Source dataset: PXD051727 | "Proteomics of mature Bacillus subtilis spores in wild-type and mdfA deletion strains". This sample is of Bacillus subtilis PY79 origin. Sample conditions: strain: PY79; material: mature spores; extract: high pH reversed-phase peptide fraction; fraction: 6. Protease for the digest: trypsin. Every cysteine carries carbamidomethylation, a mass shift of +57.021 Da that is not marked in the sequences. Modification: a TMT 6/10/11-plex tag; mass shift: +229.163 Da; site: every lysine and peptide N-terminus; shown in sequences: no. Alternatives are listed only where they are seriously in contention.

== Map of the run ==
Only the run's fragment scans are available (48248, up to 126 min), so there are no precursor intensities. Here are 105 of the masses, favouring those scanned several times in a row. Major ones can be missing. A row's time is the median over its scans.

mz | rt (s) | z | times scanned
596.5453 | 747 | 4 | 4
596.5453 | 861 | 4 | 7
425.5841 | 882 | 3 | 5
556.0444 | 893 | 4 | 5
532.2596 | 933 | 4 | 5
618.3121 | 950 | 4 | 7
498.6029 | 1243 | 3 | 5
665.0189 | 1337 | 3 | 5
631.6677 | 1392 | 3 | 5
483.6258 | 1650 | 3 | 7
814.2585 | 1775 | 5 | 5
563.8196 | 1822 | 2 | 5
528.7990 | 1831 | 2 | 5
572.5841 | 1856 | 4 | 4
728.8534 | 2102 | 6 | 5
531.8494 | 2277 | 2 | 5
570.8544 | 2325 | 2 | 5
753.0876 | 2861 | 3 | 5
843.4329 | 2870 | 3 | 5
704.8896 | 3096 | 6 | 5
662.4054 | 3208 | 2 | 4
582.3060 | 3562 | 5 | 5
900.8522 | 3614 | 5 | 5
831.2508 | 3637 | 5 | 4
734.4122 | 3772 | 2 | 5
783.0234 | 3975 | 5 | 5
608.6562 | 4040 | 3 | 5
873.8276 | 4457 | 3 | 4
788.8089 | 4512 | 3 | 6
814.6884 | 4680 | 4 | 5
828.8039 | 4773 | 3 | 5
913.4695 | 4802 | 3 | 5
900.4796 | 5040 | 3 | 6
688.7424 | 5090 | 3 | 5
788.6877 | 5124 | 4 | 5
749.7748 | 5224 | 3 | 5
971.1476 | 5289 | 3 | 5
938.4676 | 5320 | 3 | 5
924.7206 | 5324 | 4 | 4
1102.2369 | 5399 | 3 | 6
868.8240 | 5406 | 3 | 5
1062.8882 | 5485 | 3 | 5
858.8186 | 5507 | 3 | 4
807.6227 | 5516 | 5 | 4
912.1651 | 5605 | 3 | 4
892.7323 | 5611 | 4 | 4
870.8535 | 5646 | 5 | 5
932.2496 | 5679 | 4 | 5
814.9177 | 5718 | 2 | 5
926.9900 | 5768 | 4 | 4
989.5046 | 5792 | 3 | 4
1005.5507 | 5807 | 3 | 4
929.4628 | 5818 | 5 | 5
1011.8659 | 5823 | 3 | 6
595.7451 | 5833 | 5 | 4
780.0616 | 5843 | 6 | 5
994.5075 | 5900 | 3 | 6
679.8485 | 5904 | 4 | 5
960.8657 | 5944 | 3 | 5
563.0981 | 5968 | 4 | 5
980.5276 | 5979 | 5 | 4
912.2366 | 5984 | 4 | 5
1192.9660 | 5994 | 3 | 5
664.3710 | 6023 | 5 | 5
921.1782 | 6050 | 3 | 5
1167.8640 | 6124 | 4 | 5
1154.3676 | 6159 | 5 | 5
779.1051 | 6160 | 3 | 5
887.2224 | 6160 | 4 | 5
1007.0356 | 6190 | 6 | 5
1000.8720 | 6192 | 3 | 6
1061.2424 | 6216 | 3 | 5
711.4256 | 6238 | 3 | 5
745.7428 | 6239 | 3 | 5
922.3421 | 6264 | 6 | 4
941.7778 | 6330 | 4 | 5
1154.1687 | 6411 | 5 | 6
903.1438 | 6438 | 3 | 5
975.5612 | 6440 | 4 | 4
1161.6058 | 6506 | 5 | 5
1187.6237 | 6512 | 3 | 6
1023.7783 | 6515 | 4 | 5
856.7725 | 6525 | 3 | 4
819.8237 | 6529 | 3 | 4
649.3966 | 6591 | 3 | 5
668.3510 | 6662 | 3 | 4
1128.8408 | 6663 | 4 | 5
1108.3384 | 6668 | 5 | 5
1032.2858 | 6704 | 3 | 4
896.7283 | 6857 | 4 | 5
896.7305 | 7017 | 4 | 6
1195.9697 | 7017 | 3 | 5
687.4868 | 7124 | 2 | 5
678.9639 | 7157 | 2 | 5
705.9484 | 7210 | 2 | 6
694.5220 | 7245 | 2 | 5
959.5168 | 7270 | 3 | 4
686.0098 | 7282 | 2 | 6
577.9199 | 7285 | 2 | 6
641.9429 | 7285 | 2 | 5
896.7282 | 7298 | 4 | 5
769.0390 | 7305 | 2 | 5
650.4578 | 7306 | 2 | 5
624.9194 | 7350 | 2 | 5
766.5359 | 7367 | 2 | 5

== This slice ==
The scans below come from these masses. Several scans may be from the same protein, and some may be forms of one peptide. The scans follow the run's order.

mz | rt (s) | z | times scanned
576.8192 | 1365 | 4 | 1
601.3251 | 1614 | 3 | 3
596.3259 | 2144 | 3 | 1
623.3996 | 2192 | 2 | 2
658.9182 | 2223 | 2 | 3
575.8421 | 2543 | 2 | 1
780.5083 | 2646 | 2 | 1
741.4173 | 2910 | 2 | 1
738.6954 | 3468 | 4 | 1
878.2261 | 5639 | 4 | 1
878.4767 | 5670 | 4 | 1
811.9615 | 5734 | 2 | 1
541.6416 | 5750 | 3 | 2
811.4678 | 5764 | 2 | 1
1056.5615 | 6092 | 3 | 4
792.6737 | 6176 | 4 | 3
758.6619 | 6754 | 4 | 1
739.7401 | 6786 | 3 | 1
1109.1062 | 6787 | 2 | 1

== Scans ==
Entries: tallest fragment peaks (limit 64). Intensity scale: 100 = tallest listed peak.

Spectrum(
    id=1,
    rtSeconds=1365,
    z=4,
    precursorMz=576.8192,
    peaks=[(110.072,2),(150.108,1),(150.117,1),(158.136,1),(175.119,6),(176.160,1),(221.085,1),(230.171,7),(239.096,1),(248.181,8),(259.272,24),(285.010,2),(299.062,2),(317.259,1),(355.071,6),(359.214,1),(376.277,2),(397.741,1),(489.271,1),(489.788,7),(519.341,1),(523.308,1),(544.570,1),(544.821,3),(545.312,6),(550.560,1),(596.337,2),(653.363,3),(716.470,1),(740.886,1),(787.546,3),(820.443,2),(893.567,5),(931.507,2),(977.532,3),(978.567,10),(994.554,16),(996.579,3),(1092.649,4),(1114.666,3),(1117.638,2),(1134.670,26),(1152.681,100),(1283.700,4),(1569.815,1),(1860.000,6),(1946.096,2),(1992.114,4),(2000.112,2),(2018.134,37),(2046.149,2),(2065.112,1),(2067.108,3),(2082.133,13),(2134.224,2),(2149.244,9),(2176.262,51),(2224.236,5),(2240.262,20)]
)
Putative IDs:
  EKTGAGM[+15.9949]M[+15.9949]DCKK: 0.90
From: Elongation factor Ts (tsf, P80700)
Marked peaks:
230.171: tag ion
893.567: y3
376.277: y1
716.470: b2
359.214: b1

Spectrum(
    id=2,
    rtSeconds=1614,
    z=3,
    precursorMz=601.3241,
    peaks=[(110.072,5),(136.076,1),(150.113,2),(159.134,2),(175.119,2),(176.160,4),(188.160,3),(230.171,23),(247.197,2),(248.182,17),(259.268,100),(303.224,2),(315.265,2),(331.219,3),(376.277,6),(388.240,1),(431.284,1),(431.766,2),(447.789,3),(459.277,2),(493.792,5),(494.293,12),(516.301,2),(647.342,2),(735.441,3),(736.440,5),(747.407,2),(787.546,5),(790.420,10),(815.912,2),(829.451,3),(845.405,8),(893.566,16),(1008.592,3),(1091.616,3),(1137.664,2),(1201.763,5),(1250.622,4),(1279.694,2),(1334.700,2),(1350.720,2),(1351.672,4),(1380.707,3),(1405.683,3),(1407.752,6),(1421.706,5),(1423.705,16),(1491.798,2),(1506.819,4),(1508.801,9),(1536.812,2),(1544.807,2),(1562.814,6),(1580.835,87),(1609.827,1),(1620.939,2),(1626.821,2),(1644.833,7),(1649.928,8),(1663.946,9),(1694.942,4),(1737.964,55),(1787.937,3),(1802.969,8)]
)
Putative IDs:
  TGAGMM[+15.9949]DCKK: 0.85
From: Elongation factor Ts (tsf, P80700)
Marked peaks:
230.171: tag ion
893.566: y3
845.405: b7-CH4SO
1407.752: y9-CH4SO
376.277: y1
331.219: b1
1008.592: y4
1279.694: y7-CH4SO
647.342: b5
516.301: b4
459.277: b3
303.224: a1
431.284: a3
388.240: b2

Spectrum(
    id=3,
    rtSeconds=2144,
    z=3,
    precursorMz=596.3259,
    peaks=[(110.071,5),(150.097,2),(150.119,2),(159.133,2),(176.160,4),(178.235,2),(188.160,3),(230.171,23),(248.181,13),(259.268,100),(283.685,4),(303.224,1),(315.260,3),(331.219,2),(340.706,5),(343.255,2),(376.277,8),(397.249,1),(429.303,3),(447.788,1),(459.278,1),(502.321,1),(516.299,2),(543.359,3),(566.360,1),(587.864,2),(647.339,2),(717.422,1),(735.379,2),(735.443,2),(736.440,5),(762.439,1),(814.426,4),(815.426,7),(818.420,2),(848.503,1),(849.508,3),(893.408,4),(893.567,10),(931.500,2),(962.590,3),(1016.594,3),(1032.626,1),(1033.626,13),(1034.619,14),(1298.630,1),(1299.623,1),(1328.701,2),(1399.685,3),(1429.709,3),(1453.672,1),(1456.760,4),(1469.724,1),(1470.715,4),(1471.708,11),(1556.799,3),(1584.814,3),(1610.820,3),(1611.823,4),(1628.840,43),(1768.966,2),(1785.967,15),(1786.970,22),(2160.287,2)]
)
Putative IDs:
  TGAGMMDCKK as its M+1 isotope: 0.85
From: Elongation factor Ts (tsf, P80700)
Marked peaks:
230.171: tag ion
1786.970: precursor 13C
1785.967: precursor
893.567: y3
376.277: y1
893.408: b7
516.299: b4
647.339: b5
331.219: b1
459.278: b3
303.224: a1

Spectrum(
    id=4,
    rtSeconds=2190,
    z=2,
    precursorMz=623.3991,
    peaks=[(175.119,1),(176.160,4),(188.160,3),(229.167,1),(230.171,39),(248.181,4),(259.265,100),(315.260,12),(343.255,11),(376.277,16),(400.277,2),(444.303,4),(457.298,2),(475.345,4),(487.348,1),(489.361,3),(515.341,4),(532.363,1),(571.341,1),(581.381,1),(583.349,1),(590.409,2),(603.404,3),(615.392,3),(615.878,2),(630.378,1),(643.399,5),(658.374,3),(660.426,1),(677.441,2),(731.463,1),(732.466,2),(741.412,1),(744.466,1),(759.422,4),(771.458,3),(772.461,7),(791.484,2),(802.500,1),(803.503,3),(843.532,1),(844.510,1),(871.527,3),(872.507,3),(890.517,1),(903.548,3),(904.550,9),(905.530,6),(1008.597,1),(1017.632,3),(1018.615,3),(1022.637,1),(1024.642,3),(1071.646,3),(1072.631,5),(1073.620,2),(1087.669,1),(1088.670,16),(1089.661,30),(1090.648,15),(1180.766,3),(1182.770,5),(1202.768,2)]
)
Putative IDs:
  ITAQQVK: 0.99
From: Elongation factor Ts (tsf, P80700)
Marked peaks:
230.171: tag ion
376.277: y1
315.260: a1
343.255: b1
643.399: b4
475.345: y2
444.303: b2
515.341: b3
603.404: y3
771.458: b5
903.548: y6
802.500: y5
731.463: y4
487.348: a3

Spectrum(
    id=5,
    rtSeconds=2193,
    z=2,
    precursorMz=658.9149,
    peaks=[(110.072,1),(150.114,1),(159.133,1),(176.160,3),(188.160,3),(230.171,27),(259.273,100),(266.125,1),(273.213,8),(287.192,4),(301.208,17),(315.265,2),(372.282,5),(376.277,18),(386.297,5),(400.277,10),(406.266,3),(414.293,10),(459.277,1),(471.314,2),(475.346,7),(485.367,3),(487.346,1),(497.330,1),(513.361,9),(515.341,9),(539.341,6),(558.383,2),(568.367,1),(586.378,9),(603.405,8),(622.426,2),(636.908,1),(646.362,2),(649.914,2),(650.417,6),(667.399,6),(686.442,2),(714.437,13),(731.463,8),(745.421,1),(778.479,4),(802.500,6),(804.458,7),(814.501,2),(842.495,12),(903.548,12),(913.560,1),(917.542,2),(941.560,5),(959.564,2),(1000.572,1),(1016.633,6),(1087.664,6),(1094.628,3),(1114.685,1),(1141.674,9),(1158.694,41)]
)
Compared with scan 4, the neutral mass is about 71.03 Da heavier. Shared peaks include scan 4's y1, y2, y3, y4, y5 and y6. Moved by the same mass: scan 4's b1 to 414.293 (b2 here), b2 to 515.341 (b3 here), b3 to 586.378 (b4 here), b4 to 714.437 (b5 here), b5 to 842.495 (b6 here).
Putative IDs:
  AITAQQVK: 0.90
From: Elongation factor Ts (tsf, P80700)
Marked peaks:
230.171: tag ion
376.277: y1
301.208: b1
714.437: b5
842.495: b6
903.548: y6
414.293: b2
586.378: b4
515.341: b3
603.405: y3
273.213: a1
731.463: y4
475.346: y2
802.500: y5
1016.633: y7
941.560: b7
386.297: a2
686.442: a5
814.501: a6
558.383: a4
649.914: precursor-H2O++
568.367: b4-H2O
497.330: b3-H2O
487.346: a3
Apparently also in the isolation window: GLIHQYK (2+, m/z 658.91): b2 400.277, b3 513.361, y2 539.341, b4 650.417, y3 667.399, b5 778.479, y4 804.458, y5 917.542

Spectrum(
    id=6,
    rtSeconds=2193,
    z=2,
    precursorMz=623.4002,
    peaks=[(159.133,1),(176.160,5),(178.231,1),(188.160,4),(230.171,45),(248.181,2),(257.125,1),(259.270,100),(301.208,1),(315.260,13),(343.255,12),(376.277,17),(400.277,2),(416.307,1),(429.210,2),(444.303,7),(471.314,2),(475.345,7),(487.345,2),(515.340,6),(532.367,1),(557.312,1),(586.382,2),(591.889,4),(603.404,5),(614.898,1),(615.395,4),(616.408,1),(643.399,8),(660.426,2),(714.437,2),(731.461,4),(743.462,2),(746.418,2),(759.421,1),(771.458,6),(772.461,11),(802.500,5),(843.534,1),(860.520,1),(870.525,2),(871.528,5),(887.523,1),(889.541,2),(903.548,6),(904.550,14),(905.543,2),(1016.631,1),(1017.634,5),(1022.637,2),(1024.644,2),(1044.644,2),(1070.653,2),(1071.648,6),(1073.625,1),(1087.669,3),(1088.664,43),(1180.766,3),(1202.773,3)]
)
Same precursor as scan 4 and at about the same time. Shared peaks include scan 4's b4, b5, y1, y2, y3, y4, y5 and y6.
Putative IDs:
  ITAQQVK: 0.99
From: Elongation factor Ts (tsf, P80700)
Marked peaks:
230.171: tag ion
376.277: y1
315.260: a1
343.255: b1
643.399: b4
444.303: b2
475.345: y2
515.340: b3
771.458: b5
903.548: y6
603.404: y3
802.500: y5
731.461: y4
743.462: a5
714.437: y4-NH3
870.525: b6
487.345: a3
586.382: y3-NH3
429.210: internal-TAQQ
416.307: a2

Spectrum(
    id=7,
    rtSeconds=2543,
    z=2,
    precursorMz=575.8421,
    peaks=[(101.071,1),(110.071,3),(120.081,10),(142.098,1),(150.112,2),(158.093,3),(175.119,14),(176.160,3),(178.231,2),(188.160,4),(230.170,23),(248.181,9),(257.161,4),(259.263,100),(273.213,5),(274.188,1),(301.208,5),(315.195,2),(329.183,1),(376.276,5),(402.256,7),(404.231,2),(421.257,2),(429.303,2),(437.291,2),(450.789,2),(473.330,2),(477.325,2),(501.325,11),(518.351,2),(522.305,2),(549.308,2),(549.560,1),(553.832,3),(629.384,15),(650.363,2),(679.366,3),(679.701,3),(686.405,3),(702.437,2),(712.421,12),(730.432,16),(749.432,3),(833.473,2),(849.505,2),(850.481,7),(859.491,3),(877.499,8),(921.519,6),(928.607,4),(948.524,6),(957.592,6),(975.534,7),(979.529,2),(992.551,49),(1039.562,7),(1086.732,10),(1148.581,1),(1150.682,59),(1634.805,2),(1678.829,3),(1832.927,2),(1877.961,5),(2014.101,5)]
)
Putative IDs:
  ATVQTFVR: 0.99
From: Elongation factor Ts (tsf, P80700)
Marked peaks:
1150.682: precursor
230.170: tag ion
730.432: b5
629.384: b4
175.119: y1
712.421: b5-H2O
501.325: b3
120.081: imm. F
877.499: b6
402.256: b2
850.481: y7
301.208: b1
273.213: a1
257.161: y2-NH3
859.491: b6-H2O
749.432: y6
158.093: y1-NH3
473.330: a3
702.437: a5
849.505: a6
522.305: y4
404.231: y3-NH3
650.363: y5
421.257: y3
329.183: internal-TVQ
274.188: y2
101.071: imm. Q

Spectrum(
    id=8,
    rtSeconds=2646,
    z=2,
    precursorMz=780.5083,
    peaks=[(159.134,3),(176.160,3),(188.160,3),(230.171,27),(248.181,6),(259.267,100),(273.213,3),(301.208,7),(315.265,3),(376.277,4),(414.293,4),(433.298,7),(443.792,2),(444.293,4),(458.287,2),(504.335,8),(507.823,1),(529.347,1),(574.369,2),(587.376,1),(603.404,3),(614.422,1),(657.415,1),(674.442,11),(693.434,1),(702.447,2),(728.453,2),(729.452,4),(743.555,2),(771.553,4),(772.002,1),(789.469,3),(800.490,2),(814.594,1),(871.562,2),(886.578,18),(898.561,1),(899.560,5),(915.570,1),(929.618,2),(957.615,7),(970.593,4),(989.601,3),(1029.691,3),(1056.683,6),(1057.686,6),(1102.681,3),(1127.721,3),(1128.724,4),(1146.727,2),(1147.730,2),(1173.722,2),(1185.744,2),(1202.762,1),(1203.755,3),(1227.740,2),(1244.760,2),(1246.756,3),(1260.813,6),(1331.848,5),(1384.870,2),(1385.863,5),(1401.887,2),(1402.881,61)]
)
Putative IDs:
  ALKDAVAGK: 0.99
From: DNA-binding protein HU 1 (hbs, P08821)
Marked peaks:
230.171: tag ion
886.578: b4
674.442: y5
504.335: y3
957.615: b5
301.208: b1
433.298: y2
1057.686: b6 13C
1056.683: b6
376.277: y1
414.293: b2
771.553: b3
1128.724: y7-H2O
789.469: y6
1127.721: b7
603.404: y4
273.213: a1
1147.730: y7 13C
1146.727: y7
443.792: b4++
743.555: a3
929.618: a5
772.002: precursor-NH3++
657.415: y5-NH3

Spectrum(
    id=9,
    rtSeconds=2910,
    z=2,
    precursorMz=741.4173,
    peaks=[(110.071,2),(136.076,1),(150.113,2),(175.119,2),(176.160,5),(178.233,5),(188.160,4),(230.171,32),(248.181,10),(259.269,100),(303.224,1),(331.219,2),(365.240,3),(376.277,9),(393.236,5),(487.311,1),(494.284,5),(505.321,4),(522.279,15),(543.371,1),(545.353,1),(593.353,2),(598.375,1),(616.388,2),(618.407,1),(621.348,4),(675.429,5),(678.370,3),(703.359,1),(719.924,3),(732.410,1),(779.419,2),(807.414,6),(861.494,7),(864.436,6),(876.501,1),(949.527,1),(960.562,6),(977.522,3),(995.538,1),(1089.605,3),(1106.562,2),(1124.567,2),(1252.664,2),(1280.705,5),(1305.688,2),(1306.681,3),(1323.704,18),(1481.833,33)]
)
Putative IDs:
  YEVGEGIEK: 0.99
From: Elongation factor Ts (tsf, P80700)
Marked peaks:
1481.833: precursor
230.171: tag ion
522.279: b2
376.277: y1
861.494: y6
864.436: b6
807.414: b5
960.562: y7
675.429: y4
393.236: b1
494.284: a2
505.321: y2
621.348: b3
1089.605: y8
365.240: a1
977.522: b7
678.370: b4
1106.562: b8
779.419: a5
593.353: a3
136.076: imm. Y
949.527: a7
618.407: y3
487.311: y2-H2O
732.410: precursor-H2O++

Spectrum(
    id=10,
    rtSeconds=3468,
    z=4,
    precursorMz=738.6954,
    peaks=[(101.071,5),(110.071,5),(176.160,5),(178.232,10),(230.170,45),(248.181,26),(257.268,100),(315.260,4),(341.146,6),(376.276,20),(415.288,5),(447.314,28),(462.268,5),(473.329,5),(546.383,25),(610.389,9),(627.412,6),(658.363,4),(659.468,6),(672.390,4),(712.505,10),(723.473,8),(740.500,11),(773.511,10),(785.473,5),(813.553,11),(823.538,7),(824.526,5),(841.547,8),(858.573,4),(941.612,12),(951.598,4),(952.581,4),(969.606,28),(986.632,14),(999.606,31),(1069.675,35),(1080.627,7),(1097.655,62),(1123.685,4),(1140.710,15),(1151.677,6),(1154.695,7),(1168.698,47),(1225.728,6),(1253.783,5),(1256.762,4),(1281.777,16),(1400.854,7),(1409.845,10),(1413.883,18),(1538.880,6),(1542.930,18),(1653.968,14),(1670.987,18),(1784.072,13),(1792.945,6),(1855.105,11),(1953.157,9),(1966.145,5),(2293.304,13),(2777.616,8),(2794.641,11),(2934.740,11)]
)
Putative IDs:
  RQILTQQALQEGKPENIVAK: 0.99
From: Elongation factor Ts (tsf, P80700)
Marked peaks:
1097.655: b7
1168.698: b8
230.170: tag ion
1069.675: a7
999.606: y7
969.606: b6
447.314: y2
546.383: y3
376.276: y1
1413.883: y9
1542.930: y10
1670.987: y11
1281.777: b9
1140.710: a8
1653.968: y11-NH3
1784.072: y12
2293.304: b16
941.612: a6
1855.105: y13
740.500: b4
813.553: a5
712.505: a4
1409.845: b10
773.511: y5
610.389: b3-NH3
1953.157: b13
841.547: b5
723.473: b4-NH3
823.538: b5-H2O
341.146: internal-PEN
659.468: y4
1151.677: b8-NH3
627.412: b3
1538.880: b11
415.288: internal-GK
101.071: imm. Q
1253.783: a9
824.526: b5-NH3
1966.145: y14-NH3
951.598: b6-H2O
672.390: internal-QEGK
952.581: b6-NH3

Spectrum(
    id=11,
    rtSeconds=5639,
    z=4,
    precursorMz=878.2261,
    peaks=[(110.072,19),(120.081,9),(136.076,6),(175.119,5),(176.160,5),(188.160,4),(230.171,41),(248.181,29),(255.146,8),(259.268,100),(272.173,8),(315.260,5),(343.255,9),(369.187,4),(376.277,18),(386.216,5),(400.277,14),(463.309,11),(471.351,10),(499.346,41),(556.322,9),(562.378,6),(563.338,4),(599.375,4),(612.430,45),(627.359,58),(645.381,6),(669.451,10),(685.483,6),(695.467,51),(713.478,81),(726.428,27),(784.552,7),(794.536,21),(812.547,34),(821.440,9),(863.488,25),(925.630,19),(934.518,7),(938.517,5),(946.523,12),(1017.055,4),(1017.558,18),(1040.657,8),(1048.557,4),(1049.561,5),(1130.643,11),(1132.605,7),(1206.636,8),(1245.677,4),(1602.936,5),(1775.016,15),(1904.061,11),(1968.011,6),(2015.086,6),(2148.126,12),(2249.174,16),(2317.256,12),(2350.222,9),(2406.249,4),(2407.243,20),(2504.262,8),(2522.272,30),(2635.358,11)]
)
Putative IDs:
  IGVLTVLNGTTDEETAKDIAM[+15.9949]HVAAVNPR: 0.90
From: Elongation factor Ts (tsf, P80700)
Marked peaks:
713.478: b5
627.359: y6
695.467: b5-H2O
612.430: b4
230.171: tag ion
499.346: b3
812.547: b6
726.428: y7
863.488: y8
794.536: b6-H2O
2407.243: y21-CH4SO
925.630: b7
110.072: imm. H
1017.558: y10-CH4SO
2249.174: y19-CH4SO
1775.016: y15-CH4SO
400.277: b2
946.523: y9-CH4SO
2148.126: y18-CH4SO
1904.061: y16-CH4SO
1130.643: y11-CH4SO
471.351: a3
556.322: y5
343.255: b1
2350.222: y20-CH4SO
255.146: y2-NH3
272.173: y2
784.552: a6
645.381: internal-TAKD
685.483: a5
175.119: y1
315.260: a1
1602.936: y13-CH4SO
386.216: y3
1245.677: y12-CH4SO
369.187: y3-NH3

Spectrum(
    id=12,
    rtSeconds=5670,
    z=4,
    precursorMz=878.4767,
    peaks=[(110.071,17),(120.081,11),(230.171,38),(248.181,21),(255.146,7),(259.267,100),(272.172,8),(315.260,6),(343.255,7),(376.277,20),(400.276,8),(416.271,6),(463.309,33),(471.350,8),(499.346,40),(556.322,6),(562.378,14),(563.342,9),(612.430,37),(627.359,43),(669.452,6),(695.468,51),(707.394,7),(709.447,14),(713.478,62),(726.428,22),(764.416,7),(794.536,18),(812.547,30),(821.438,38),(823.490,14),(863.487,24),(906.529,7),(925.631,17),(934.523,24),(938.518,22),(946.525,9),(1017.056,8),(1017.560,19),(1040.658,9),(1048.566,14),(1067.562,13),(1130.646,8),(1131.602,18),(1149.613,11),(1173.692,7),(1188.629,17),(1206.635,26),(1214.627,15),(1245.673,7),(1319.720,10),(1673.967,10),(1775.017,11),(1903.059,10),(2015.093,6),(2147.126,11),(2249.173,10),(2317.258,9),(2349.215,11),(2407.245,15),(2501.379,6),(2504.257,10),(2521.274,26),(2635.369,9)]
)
Relative to scan 11, the neutral mass is about 1.00 Da heavier. Recurring here: that scan's b5, b6, b7, y2, y5, y6, y7 and y8.
Putative IDs:
  IGVLTVLN[+0.9840]GTTDEETAKDIAM[+15.9949]HVAAVNPR: 0.98
From: Elongation factor Ts (tsf, P80700)
Marked peaks:
713.478: b5
695.468: b5-H2O
627.359: y6
499.346: b3
230.171: tag ion
612.430: b4
812.547: b6
863.487: y8
726.428: y7
1017.560: y10-CH4SO
794.536: b6-H2O
925.631: b7
110.071: imm. H
2407.245: y21-CH4SO
1775.017: y15-CH4SO
1673.967: y14-CH4SO
2249.173: y19-CH4SO
946.525: y9-CH4SO
1040.658: b8
2635.369: y23-CH4SO
2317.258: b18
400.276: b2
471.350: a3
1130.646: y11-CH4SO
272.172: y2
255.146: y2-NH3
1245.673: y12-CH4SO
343.255: b1
556.322: y5
2501.379: b20
315.260: a1

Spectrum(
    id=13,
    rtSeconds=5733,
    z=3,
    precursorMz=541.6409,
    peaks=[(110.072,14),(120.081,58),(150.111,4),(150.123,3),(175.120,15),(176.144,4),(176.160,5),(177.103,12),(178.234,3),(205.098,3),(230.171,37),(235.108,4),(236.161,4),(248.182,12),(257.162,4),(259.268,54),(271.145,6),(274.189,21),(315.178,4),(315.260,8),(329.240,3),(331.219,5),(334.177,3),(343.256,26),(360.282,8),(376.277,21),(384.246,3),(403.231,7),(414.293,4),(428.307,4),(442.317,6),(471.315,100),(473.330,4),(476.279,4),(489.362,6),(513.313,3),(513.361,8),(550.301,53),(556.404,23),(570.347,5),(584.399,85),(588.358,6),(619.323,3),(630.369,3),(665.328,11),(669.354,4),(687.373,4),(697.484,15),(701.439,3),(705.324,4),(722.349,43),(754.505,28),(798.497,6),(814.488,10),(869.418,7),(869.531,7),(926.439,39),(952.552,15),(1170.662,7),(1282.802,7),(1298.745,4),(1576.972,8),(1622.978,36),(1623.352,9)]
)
Putative IDs:
  IQLIGFGN[+0.9840]FEVR: 0.99
From: DNA-binding protein HU 1 (hbs, P08821)
Marked peaks:
471.315: b2
584.399: b3
120.081: imm. F
550.301: y4
722.349: y6
926.439: y8
230.171: tag ion
754.505: b5
343.256: b1
556.404: a3
274.189: y2
175.120: y1
697.484: b4
177.103: internal-GF-CO
665.328: y5
315.260: a1
403.231: y3
869.418: y7
257.162: y2-NH3
705.324: y6-NH3
205.098: internal-GF

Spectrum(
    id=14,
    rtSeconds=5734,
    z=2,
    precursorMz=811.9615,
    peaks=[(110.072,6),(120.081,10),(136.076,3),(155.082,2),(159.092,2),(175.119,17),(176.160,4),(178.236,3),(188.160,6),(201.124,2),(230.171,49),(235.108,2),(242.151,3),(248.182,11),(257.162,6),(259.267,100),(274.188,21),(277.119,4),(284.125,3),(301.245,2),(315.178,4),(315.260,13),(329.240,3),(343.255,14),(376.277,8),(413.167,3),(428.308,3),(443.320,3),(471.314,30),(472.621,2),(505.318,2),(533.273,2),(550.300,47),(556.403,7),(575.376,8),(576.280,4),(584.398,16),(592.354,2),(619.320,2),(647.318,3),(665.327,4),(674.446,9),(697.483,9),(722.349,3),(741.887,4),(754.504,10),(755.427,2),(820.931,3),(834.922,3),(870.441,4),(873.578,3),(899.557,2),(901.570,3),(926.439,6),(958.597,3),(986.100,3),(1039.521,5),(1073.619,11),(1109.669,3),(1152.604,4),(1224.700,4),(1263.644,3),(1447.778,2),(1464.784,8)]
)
Same neutral mass as scan 13, in a different charge state and at about the same time. Recurring here: that scan's b4, b5, y1, y2, y4, y5, y6 and y8.
Putative IDs:
  IQLIGFGN[+0.9840]FEVR: 0.99
From: DNA-binding protein HU 1 (hbs, P08821)
Marked peaks:
230.171: tag ion
550.300: y4
471.314: b2
274.188: y2
175.119: y1
584.398: b3
343.255: b1
315.260: a1
1073.619: b8
120.081: imm. F
754.504: b5
697.483: b4
556.403: a3
257.162: y2-NH3
926.439: y8
1039.521: y9
1152.604: y10
277.119: internal-FE
665.327: y5
901.570: b6
873.578: a6
647.318: y5-H2O
242.151: internal-QL
1263.644: y11-NH3
958.597: b7
443.320: a2
722.349: y6
533.273: y4-NH3

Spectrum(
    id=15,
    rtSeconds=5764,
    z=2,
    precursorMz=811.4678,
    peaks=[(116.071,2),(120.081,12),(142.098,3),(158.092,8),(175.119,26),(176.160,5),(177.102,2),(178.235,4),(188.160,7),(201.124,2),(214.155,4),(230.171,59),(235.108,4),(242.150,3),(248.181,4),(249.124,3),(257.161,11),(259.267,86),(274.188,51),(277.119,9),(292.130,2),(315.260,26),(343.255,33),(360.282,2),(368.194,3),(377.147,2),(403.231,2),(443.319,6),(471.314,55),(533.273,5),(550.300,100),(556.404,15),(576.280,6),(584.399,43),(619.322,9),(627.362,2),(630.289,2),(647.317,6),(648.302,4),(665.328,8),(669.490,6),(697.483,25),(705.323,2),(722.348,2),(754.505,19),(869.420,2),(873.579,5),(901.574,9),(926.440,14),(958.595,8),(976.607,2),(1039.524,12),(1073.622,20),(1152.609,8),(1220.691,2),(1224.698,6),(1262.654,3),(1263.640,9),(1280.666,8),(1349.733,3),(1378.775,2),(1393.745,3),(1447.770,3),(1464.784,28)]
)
Compared with scan 13, this peptide measures about 0.98 Da lighter. Shared peaks include scan 13's b2, b3, b4, b5, y1, y2, y3 and y4.
Putative IDs:
  IQLIGFGNFEVR: 0.99
From: DNA-binding protein HU 1 (hbs, P08821)
Marked peaks:
550.300: y4
230.171: tag ion
471.314: b2
274.188: y2
584.399: b3
343.255: b1
175.119: y1
315.260: a1
697.483: b4
754.505: b5
556.404: a3
120.081: imm. F
257.161: y2-NH3
901.574: b6
277.119: internal-FE
158.092: y1-NH3
958.595: b7
647.317: y5-NH3
443.319: a2
669.490: a4
873.579: a6
533.273: y4-NH3
214.155: internal-QL-CO
1262.654: y11-NH3
242.150: internal-QL
249.124: internal-FE-CO
403.231: y3

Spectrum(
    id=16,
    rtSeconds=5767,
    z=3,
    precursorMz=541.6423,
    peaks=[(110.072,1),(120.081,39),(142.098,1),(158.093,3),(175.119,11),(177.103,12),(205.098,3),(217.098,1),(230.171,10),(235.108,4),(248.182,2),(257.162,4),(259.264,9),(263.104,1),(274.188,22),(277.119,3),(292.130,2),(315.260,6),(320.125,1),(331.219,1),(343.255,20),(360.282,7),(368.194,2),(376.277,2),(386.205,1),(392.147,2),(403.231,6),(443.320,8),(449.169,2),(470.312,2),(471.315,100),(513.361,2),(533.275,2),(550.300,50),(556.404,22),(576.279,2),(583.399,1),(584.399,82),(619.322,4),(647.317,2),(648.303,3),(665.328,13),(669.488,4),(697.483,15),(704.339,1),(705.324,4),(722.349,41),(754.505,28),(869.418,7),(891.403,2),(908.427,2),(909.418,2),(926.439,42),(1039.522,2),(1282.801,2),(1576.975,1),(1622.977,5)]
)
The same neutral mass as scan 14, in a different charge state. The peaks in common include that scan's b5, y1, y2, y4, y5, y6, y8 and y9.
Putative IDs:
  IQLIGFGN[+0.9840]FEVR: 0.99
From: DNA-binding protein HU 1 (hbs, P08821)
Marked peaks:
471.315: b2
584.399: b3
550.300: y4
926.439: y8
722.349: y6
120.081: imm. F
754.505: b5
274.188: y2
556.404: a3
343.255: b1
697.483: b4
665.328: y5
177.103: internal-GF-CO
175.119: y1
230.171: tag ion
443.320: a2
869.418: y7
403.231: y3
315.260: a1
257.162: y2-NH3
669.488: a4
235.108: internal-N[+0.9840]F-CO
705.324: y6-NH3
277.119: internal-FE
648.303: y5-NH3
205.098: internal-GF
158.093: y1-NH3
1039.522: y9
533.275: y4-NH3
647.317: y5-H2O
909.418: y8-NH3
449.169: internal-GN[+0.9840]FE
908.427: y8-H2O
392.147: internal-N[+0.9840]FE
320.125: internal-FGN[+0.9840]
704.339: y6-H2O
386.205: y3-NH3
263.104: internal-N[+0.9840]F

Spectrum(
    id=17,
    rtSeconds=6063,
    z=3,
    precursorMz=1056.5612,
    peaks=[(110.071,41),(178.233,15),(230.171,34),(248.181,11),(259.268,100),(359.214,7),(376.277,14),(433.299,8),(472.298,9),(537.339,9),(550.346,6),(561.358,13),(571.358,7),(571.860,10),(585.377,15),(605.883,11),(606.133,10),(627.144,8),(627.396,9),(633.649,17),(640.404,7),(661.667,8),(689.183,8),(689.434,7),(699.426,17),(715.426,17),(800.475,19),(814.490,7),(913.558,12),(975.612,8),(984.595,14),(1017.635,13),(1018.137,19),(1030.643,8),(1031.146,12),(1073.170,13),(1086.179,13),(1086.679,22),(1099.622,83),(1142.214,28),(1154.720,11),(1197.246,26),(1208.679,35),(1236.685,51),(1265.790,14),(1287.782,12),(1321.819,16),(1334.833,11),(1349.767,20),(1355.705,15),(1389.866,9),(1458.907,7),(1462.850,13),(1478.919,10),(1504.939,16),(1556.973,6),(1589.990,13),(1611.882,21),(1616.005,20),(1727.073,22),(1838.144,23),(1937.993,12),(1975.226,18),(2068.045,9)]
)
Putative IDs:
  ELLNTLADHLLANTPADVEEAM[+15.9949]GQK: 0.99
From: Elongation factor Ts (tsf, P80700)
Marked peaks:
1099.622: b8
1236.685: b9
110.071: imm. H
1208.679: a9
230.171: tag ion
1349.767: b10
800.475: b5
699.426: b4
1355.705: y11-CH4SO
585.377: b3
376.277: y1
984.595: b7
1462.850: b11
561.358: y3
913.558: b6
472.298: b2
359.214: b1

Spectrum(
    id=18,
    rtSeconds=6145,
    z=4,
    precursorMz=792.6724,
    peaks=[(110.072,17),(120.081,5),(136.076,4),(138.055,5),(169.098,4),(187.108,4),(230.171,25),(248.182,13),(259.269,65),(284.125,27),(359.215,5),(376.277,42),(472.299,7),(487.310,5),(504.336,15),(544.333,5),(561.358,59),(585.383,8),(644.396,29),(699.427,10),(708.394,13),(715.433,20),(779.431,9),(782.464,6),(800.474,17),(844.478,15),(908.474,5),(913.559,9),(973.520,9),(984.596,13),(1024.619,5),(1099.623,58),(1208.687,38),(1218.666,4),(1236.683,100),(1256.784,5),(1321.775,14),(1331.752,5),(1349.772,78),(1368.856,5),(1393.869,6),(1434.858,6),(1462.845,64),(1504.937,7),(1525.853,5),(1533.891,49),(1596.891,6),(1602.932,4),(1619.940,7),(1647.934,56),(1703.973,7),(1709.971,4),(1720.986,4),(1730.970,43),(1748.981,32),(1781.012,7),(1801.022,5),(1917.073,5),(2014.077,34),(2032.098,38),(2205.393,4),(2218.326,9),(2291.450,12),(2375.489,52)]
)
The same neutral mass as scan 17, in a different charge state. Recurring here: scan 17's b6, b7, b8, b9, b10, b11, y1 and y3.
Putative IDs:
  ELLNTLADHLLANTPADVEEAM[+15.9949]GQK: 0.99
From: Elongation factor Ts (tsf, P80700)
Marked peaks:
1236.683: b9
1349.772: b10
1462.845: b11
561.358: y3
1099.623: b8
1647.934: b13
1533.891: b12
1730.970: b14-H2O
376.277: y1
2032.098: b17
1208.687: a9
2014.077: b17-H2O
1748.981: b14
644.396: y4-CH4SO
284.125: internal-PAD
230.171: tag ion
715.433: y5-CH4SO
110.072: imm. H
800.474: b5
504.336: y2
844.478: y6-CH4SO
1321.775: a10
708.394: y4
984.596: b7
699.427: b4
973.520: y7-CH4SO
913.559: b6
779.431: y5
585.383: b3
1619.940: a13
472.299: b2
1434.858: a11
782.464: b5-H2O
1331.752: b10-H2O
487.310: y2-NH3
544.333: y3-NH3
359.215: b1
1917.073: b16
908.474: y6
1720.986: a14
169.098: internal-PA
1218.666: b9-H2O

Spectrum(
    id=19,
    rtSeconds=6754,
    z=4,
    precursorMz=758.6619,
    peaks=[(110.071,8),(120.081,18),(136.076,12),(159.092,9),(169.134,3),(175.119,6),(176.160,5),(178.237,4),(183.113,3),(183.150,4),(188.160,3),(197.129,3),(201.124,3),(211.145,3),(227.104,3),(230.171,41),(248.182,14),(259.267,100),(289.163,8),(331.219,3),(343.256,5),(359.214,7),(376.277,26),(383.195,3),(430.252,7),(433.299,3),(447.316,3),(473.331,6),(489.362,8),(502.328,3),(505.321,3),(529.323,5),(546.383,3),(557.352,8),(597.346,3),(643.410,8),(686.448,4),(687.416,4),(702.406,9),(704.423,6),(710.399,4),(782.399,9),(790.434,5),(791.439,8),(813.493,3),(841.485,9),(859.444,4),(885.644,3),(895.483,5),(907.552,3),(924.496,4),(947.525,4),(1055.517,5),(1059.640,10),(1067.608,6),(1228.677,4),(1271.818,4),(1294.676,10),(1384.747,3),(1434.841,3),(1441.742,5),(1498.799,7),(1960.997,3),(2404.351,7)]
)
Putative IDs:
  FFEEICLLDQAFVKNPDEK as its M+2 isotope: 0.80
From: Elongation factor Ts (tsf, P80700), if the peptide is right
Marked peaks:
230.171: tag ion
376.277: y1
120.081: imm. F
782.399: b4
1055.517: b6
895.483: b5
1434.841: y8
505.321: y2

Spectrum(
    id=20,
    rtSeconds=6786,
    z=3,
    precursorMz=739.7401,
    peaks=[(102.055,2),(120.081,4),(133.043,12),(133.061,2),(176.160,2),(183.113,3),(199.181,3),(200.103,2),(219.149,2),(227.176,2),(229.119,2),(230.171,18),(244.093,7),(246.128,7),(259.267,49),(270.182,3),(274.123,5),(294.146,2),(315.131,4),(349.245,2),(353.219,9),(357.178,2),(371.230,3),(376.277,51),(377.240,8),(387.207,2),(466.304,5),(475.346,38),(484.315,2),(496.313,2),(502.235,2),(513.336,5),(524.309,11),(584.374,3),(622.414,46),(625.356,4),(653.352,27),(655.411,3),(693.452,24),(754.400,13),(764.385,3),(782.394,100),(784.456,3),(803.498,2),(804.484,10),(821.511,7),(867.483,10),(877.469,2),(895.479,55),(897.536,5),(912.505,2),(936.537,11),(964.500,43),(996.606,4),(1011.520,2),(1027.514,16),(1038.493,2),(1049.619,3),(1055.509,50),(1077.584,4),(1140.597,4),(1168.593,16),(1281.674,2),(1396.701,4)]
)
Putative IDs:
  FFEEICLLDQAFVK: 0.99
From: Elongation factor Ts (tsf, P80700)
Marked peaks:
782.394: b4
895.479: b5
376.277: y1
1055.509: b6
622.414: y3
475.346: y2
653.352: b3
693.452: y4
230.171: tag ion
1168.593: b7
1027.514: a6
754.400: a4
133.043: imm. C(cam)
936.537: y6
524.309: b2
804.484: y5-NH3
867.483: a5
377.240: b1
821.511: y5
244.093: internal-DQ
246.128: internal-IC-CO
274.123: internal-IC
120.081: imm. F
315.131: internal-DQA
625.356: a3
1140.597: a7
1396.701: b9
1049.619: y7
199.181: internal-LL-CO
764.385: b4-H2O
349.245: a1
877.469: b5-H2O
387.207: internal-ICL
229.119: internal-LD
496.313: a2
357.178: internal-LDQ
1281.674: b8
227.176: internal-LL
502.235: internal-CLLD
200.103: internal-QA
102.055: imm. E

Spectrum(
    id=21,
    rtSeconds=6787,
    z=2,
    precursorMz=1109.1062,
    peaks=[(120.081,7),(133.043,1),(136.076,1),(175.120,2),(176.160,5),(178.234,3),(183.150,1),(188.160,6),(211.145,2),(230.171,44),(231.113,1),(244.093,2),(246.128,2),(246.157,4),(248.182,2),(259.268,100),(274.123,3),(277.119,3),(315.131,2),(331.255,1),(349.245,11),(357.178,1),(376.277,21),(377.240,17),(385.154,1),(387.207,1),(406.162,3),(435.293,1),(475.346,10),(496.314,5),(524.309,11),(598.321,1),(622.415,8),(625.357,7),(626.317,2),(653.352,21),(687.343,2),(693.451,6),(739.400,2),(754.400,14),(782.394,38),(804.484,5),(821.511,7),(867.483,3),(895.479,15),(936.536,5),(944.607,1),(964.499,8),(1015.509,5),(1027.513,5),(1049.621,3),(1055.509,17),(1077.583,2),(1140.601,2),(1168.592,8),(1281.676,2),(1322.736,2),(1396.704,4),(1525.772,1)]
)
Same neutral mass as scan 20, in a different charge state and at about the same time. Shared peaks include that scan's b9, y1, y2, y3, y4, y5, y6 and y7.
Putative IDs:
  FFEEICLLDQAFVK: 0.99
From: Elongation factor Ts (tsf, P80700)
Marked peaks:
230.171: tag ion
782.394: b4
376.277: y1
653.352: b3
377.240: b1
1055.509: b6
895.479: b5
754.400: a4
524.309: b2
349.245: a1
475.346: y2
622.415: y3
1168.592: b7
625.357: a3
821.511: y5
120.081: imm. F
693.451: y4
1027.513: a6
804.484: y5-NH3
496.314: a2
936.536: y6
1396.704: b9
867.483: a5
274.123: internal-IC
1049.621: y7
277.119: internal-FE
406.162: internal-FEE
1281.676: b8
315.131: internal-DQA
246.128: internal-IC-CO
1140.601: a7
244.093: internal-DQ
1322.736: y9
133.043: imm. C(cam)
387.207: internal-ICL
357.178: internal-LDQ

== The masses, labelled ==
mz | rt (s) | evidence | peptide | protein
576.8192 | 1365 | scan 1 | EKTGAGM[+15.9949]M[+15.9949]DCKK | tsf
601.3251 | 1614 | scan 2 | TGAGMM[+15.9949]DCKK | tsf
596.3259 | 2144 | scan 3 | TGAGMMDCKK as its M+1 isotope | tsf
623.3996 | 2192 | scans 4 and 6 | ITAQQVK | tsf
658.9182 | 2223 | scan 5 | AITAQQVK | tsf
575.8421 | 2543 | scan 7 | ATVQTFVR | tsf
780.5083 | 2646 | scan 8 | ALKDAVAGK | hbs
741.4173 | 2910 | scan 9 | YEVGEGIEK | tsf
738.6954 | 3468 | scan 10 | RQILTQQALQEGKPENIVAK | tsf
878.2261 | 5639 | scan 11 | IGVLTVLNGTTDEETAKDIAM[+15.9949]HVAAVNPR | tsf
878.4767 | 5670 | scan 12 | IGVLTVLN[+0.9840]GTTDEETAKDIAM[+15.9949]HVAAVNPR | tsf
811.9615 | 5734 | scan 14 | IQLIGFGN[+0.9840]FEVR | hbs
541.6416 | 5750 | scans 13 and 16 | IQLIGFGN[+0.9840]FEVR | hbs
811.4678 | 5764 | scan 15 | IQLIGFGNFEVR | hbs
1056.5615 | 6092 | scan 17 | ELLNTLADHLLANTPADVEEAM[+15.9949]GQK | tsf
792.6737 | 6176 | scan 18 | ELLNTLADHLLANTPADVEEAM[+15.9949]GQK | tsf
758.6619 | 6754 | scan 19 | FFEEICLLDQAFVKNPDEK as its M+2 isotope (uncertain) | tsf, if the peptide is right
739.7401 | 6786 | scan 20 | FFEEICLLDQAFVK | tsf
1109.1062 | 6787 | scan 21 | FFEEICLLDQAFVK | tsf

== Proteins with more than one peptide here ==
- Scans 1, 2, 3, 4, 5, 6, 7, 9, 10, 11, 12, 17, 18, 20 and 21: 10 peptides of Elongation factor Ts (tsf, P80700). These scans cover residues 2-9, 13-24, 90-114, 162-190, 206-225, 234-247 and 262-278 of its 293 residues. Scan 19 may belong here too.
- Scans 8, 13, 14, 15 and 16: 2 peptides of DNA-binding protein HU 1 (hbs, P08821). These scans cover residues 42-53 and 84-92 of its 92 residues.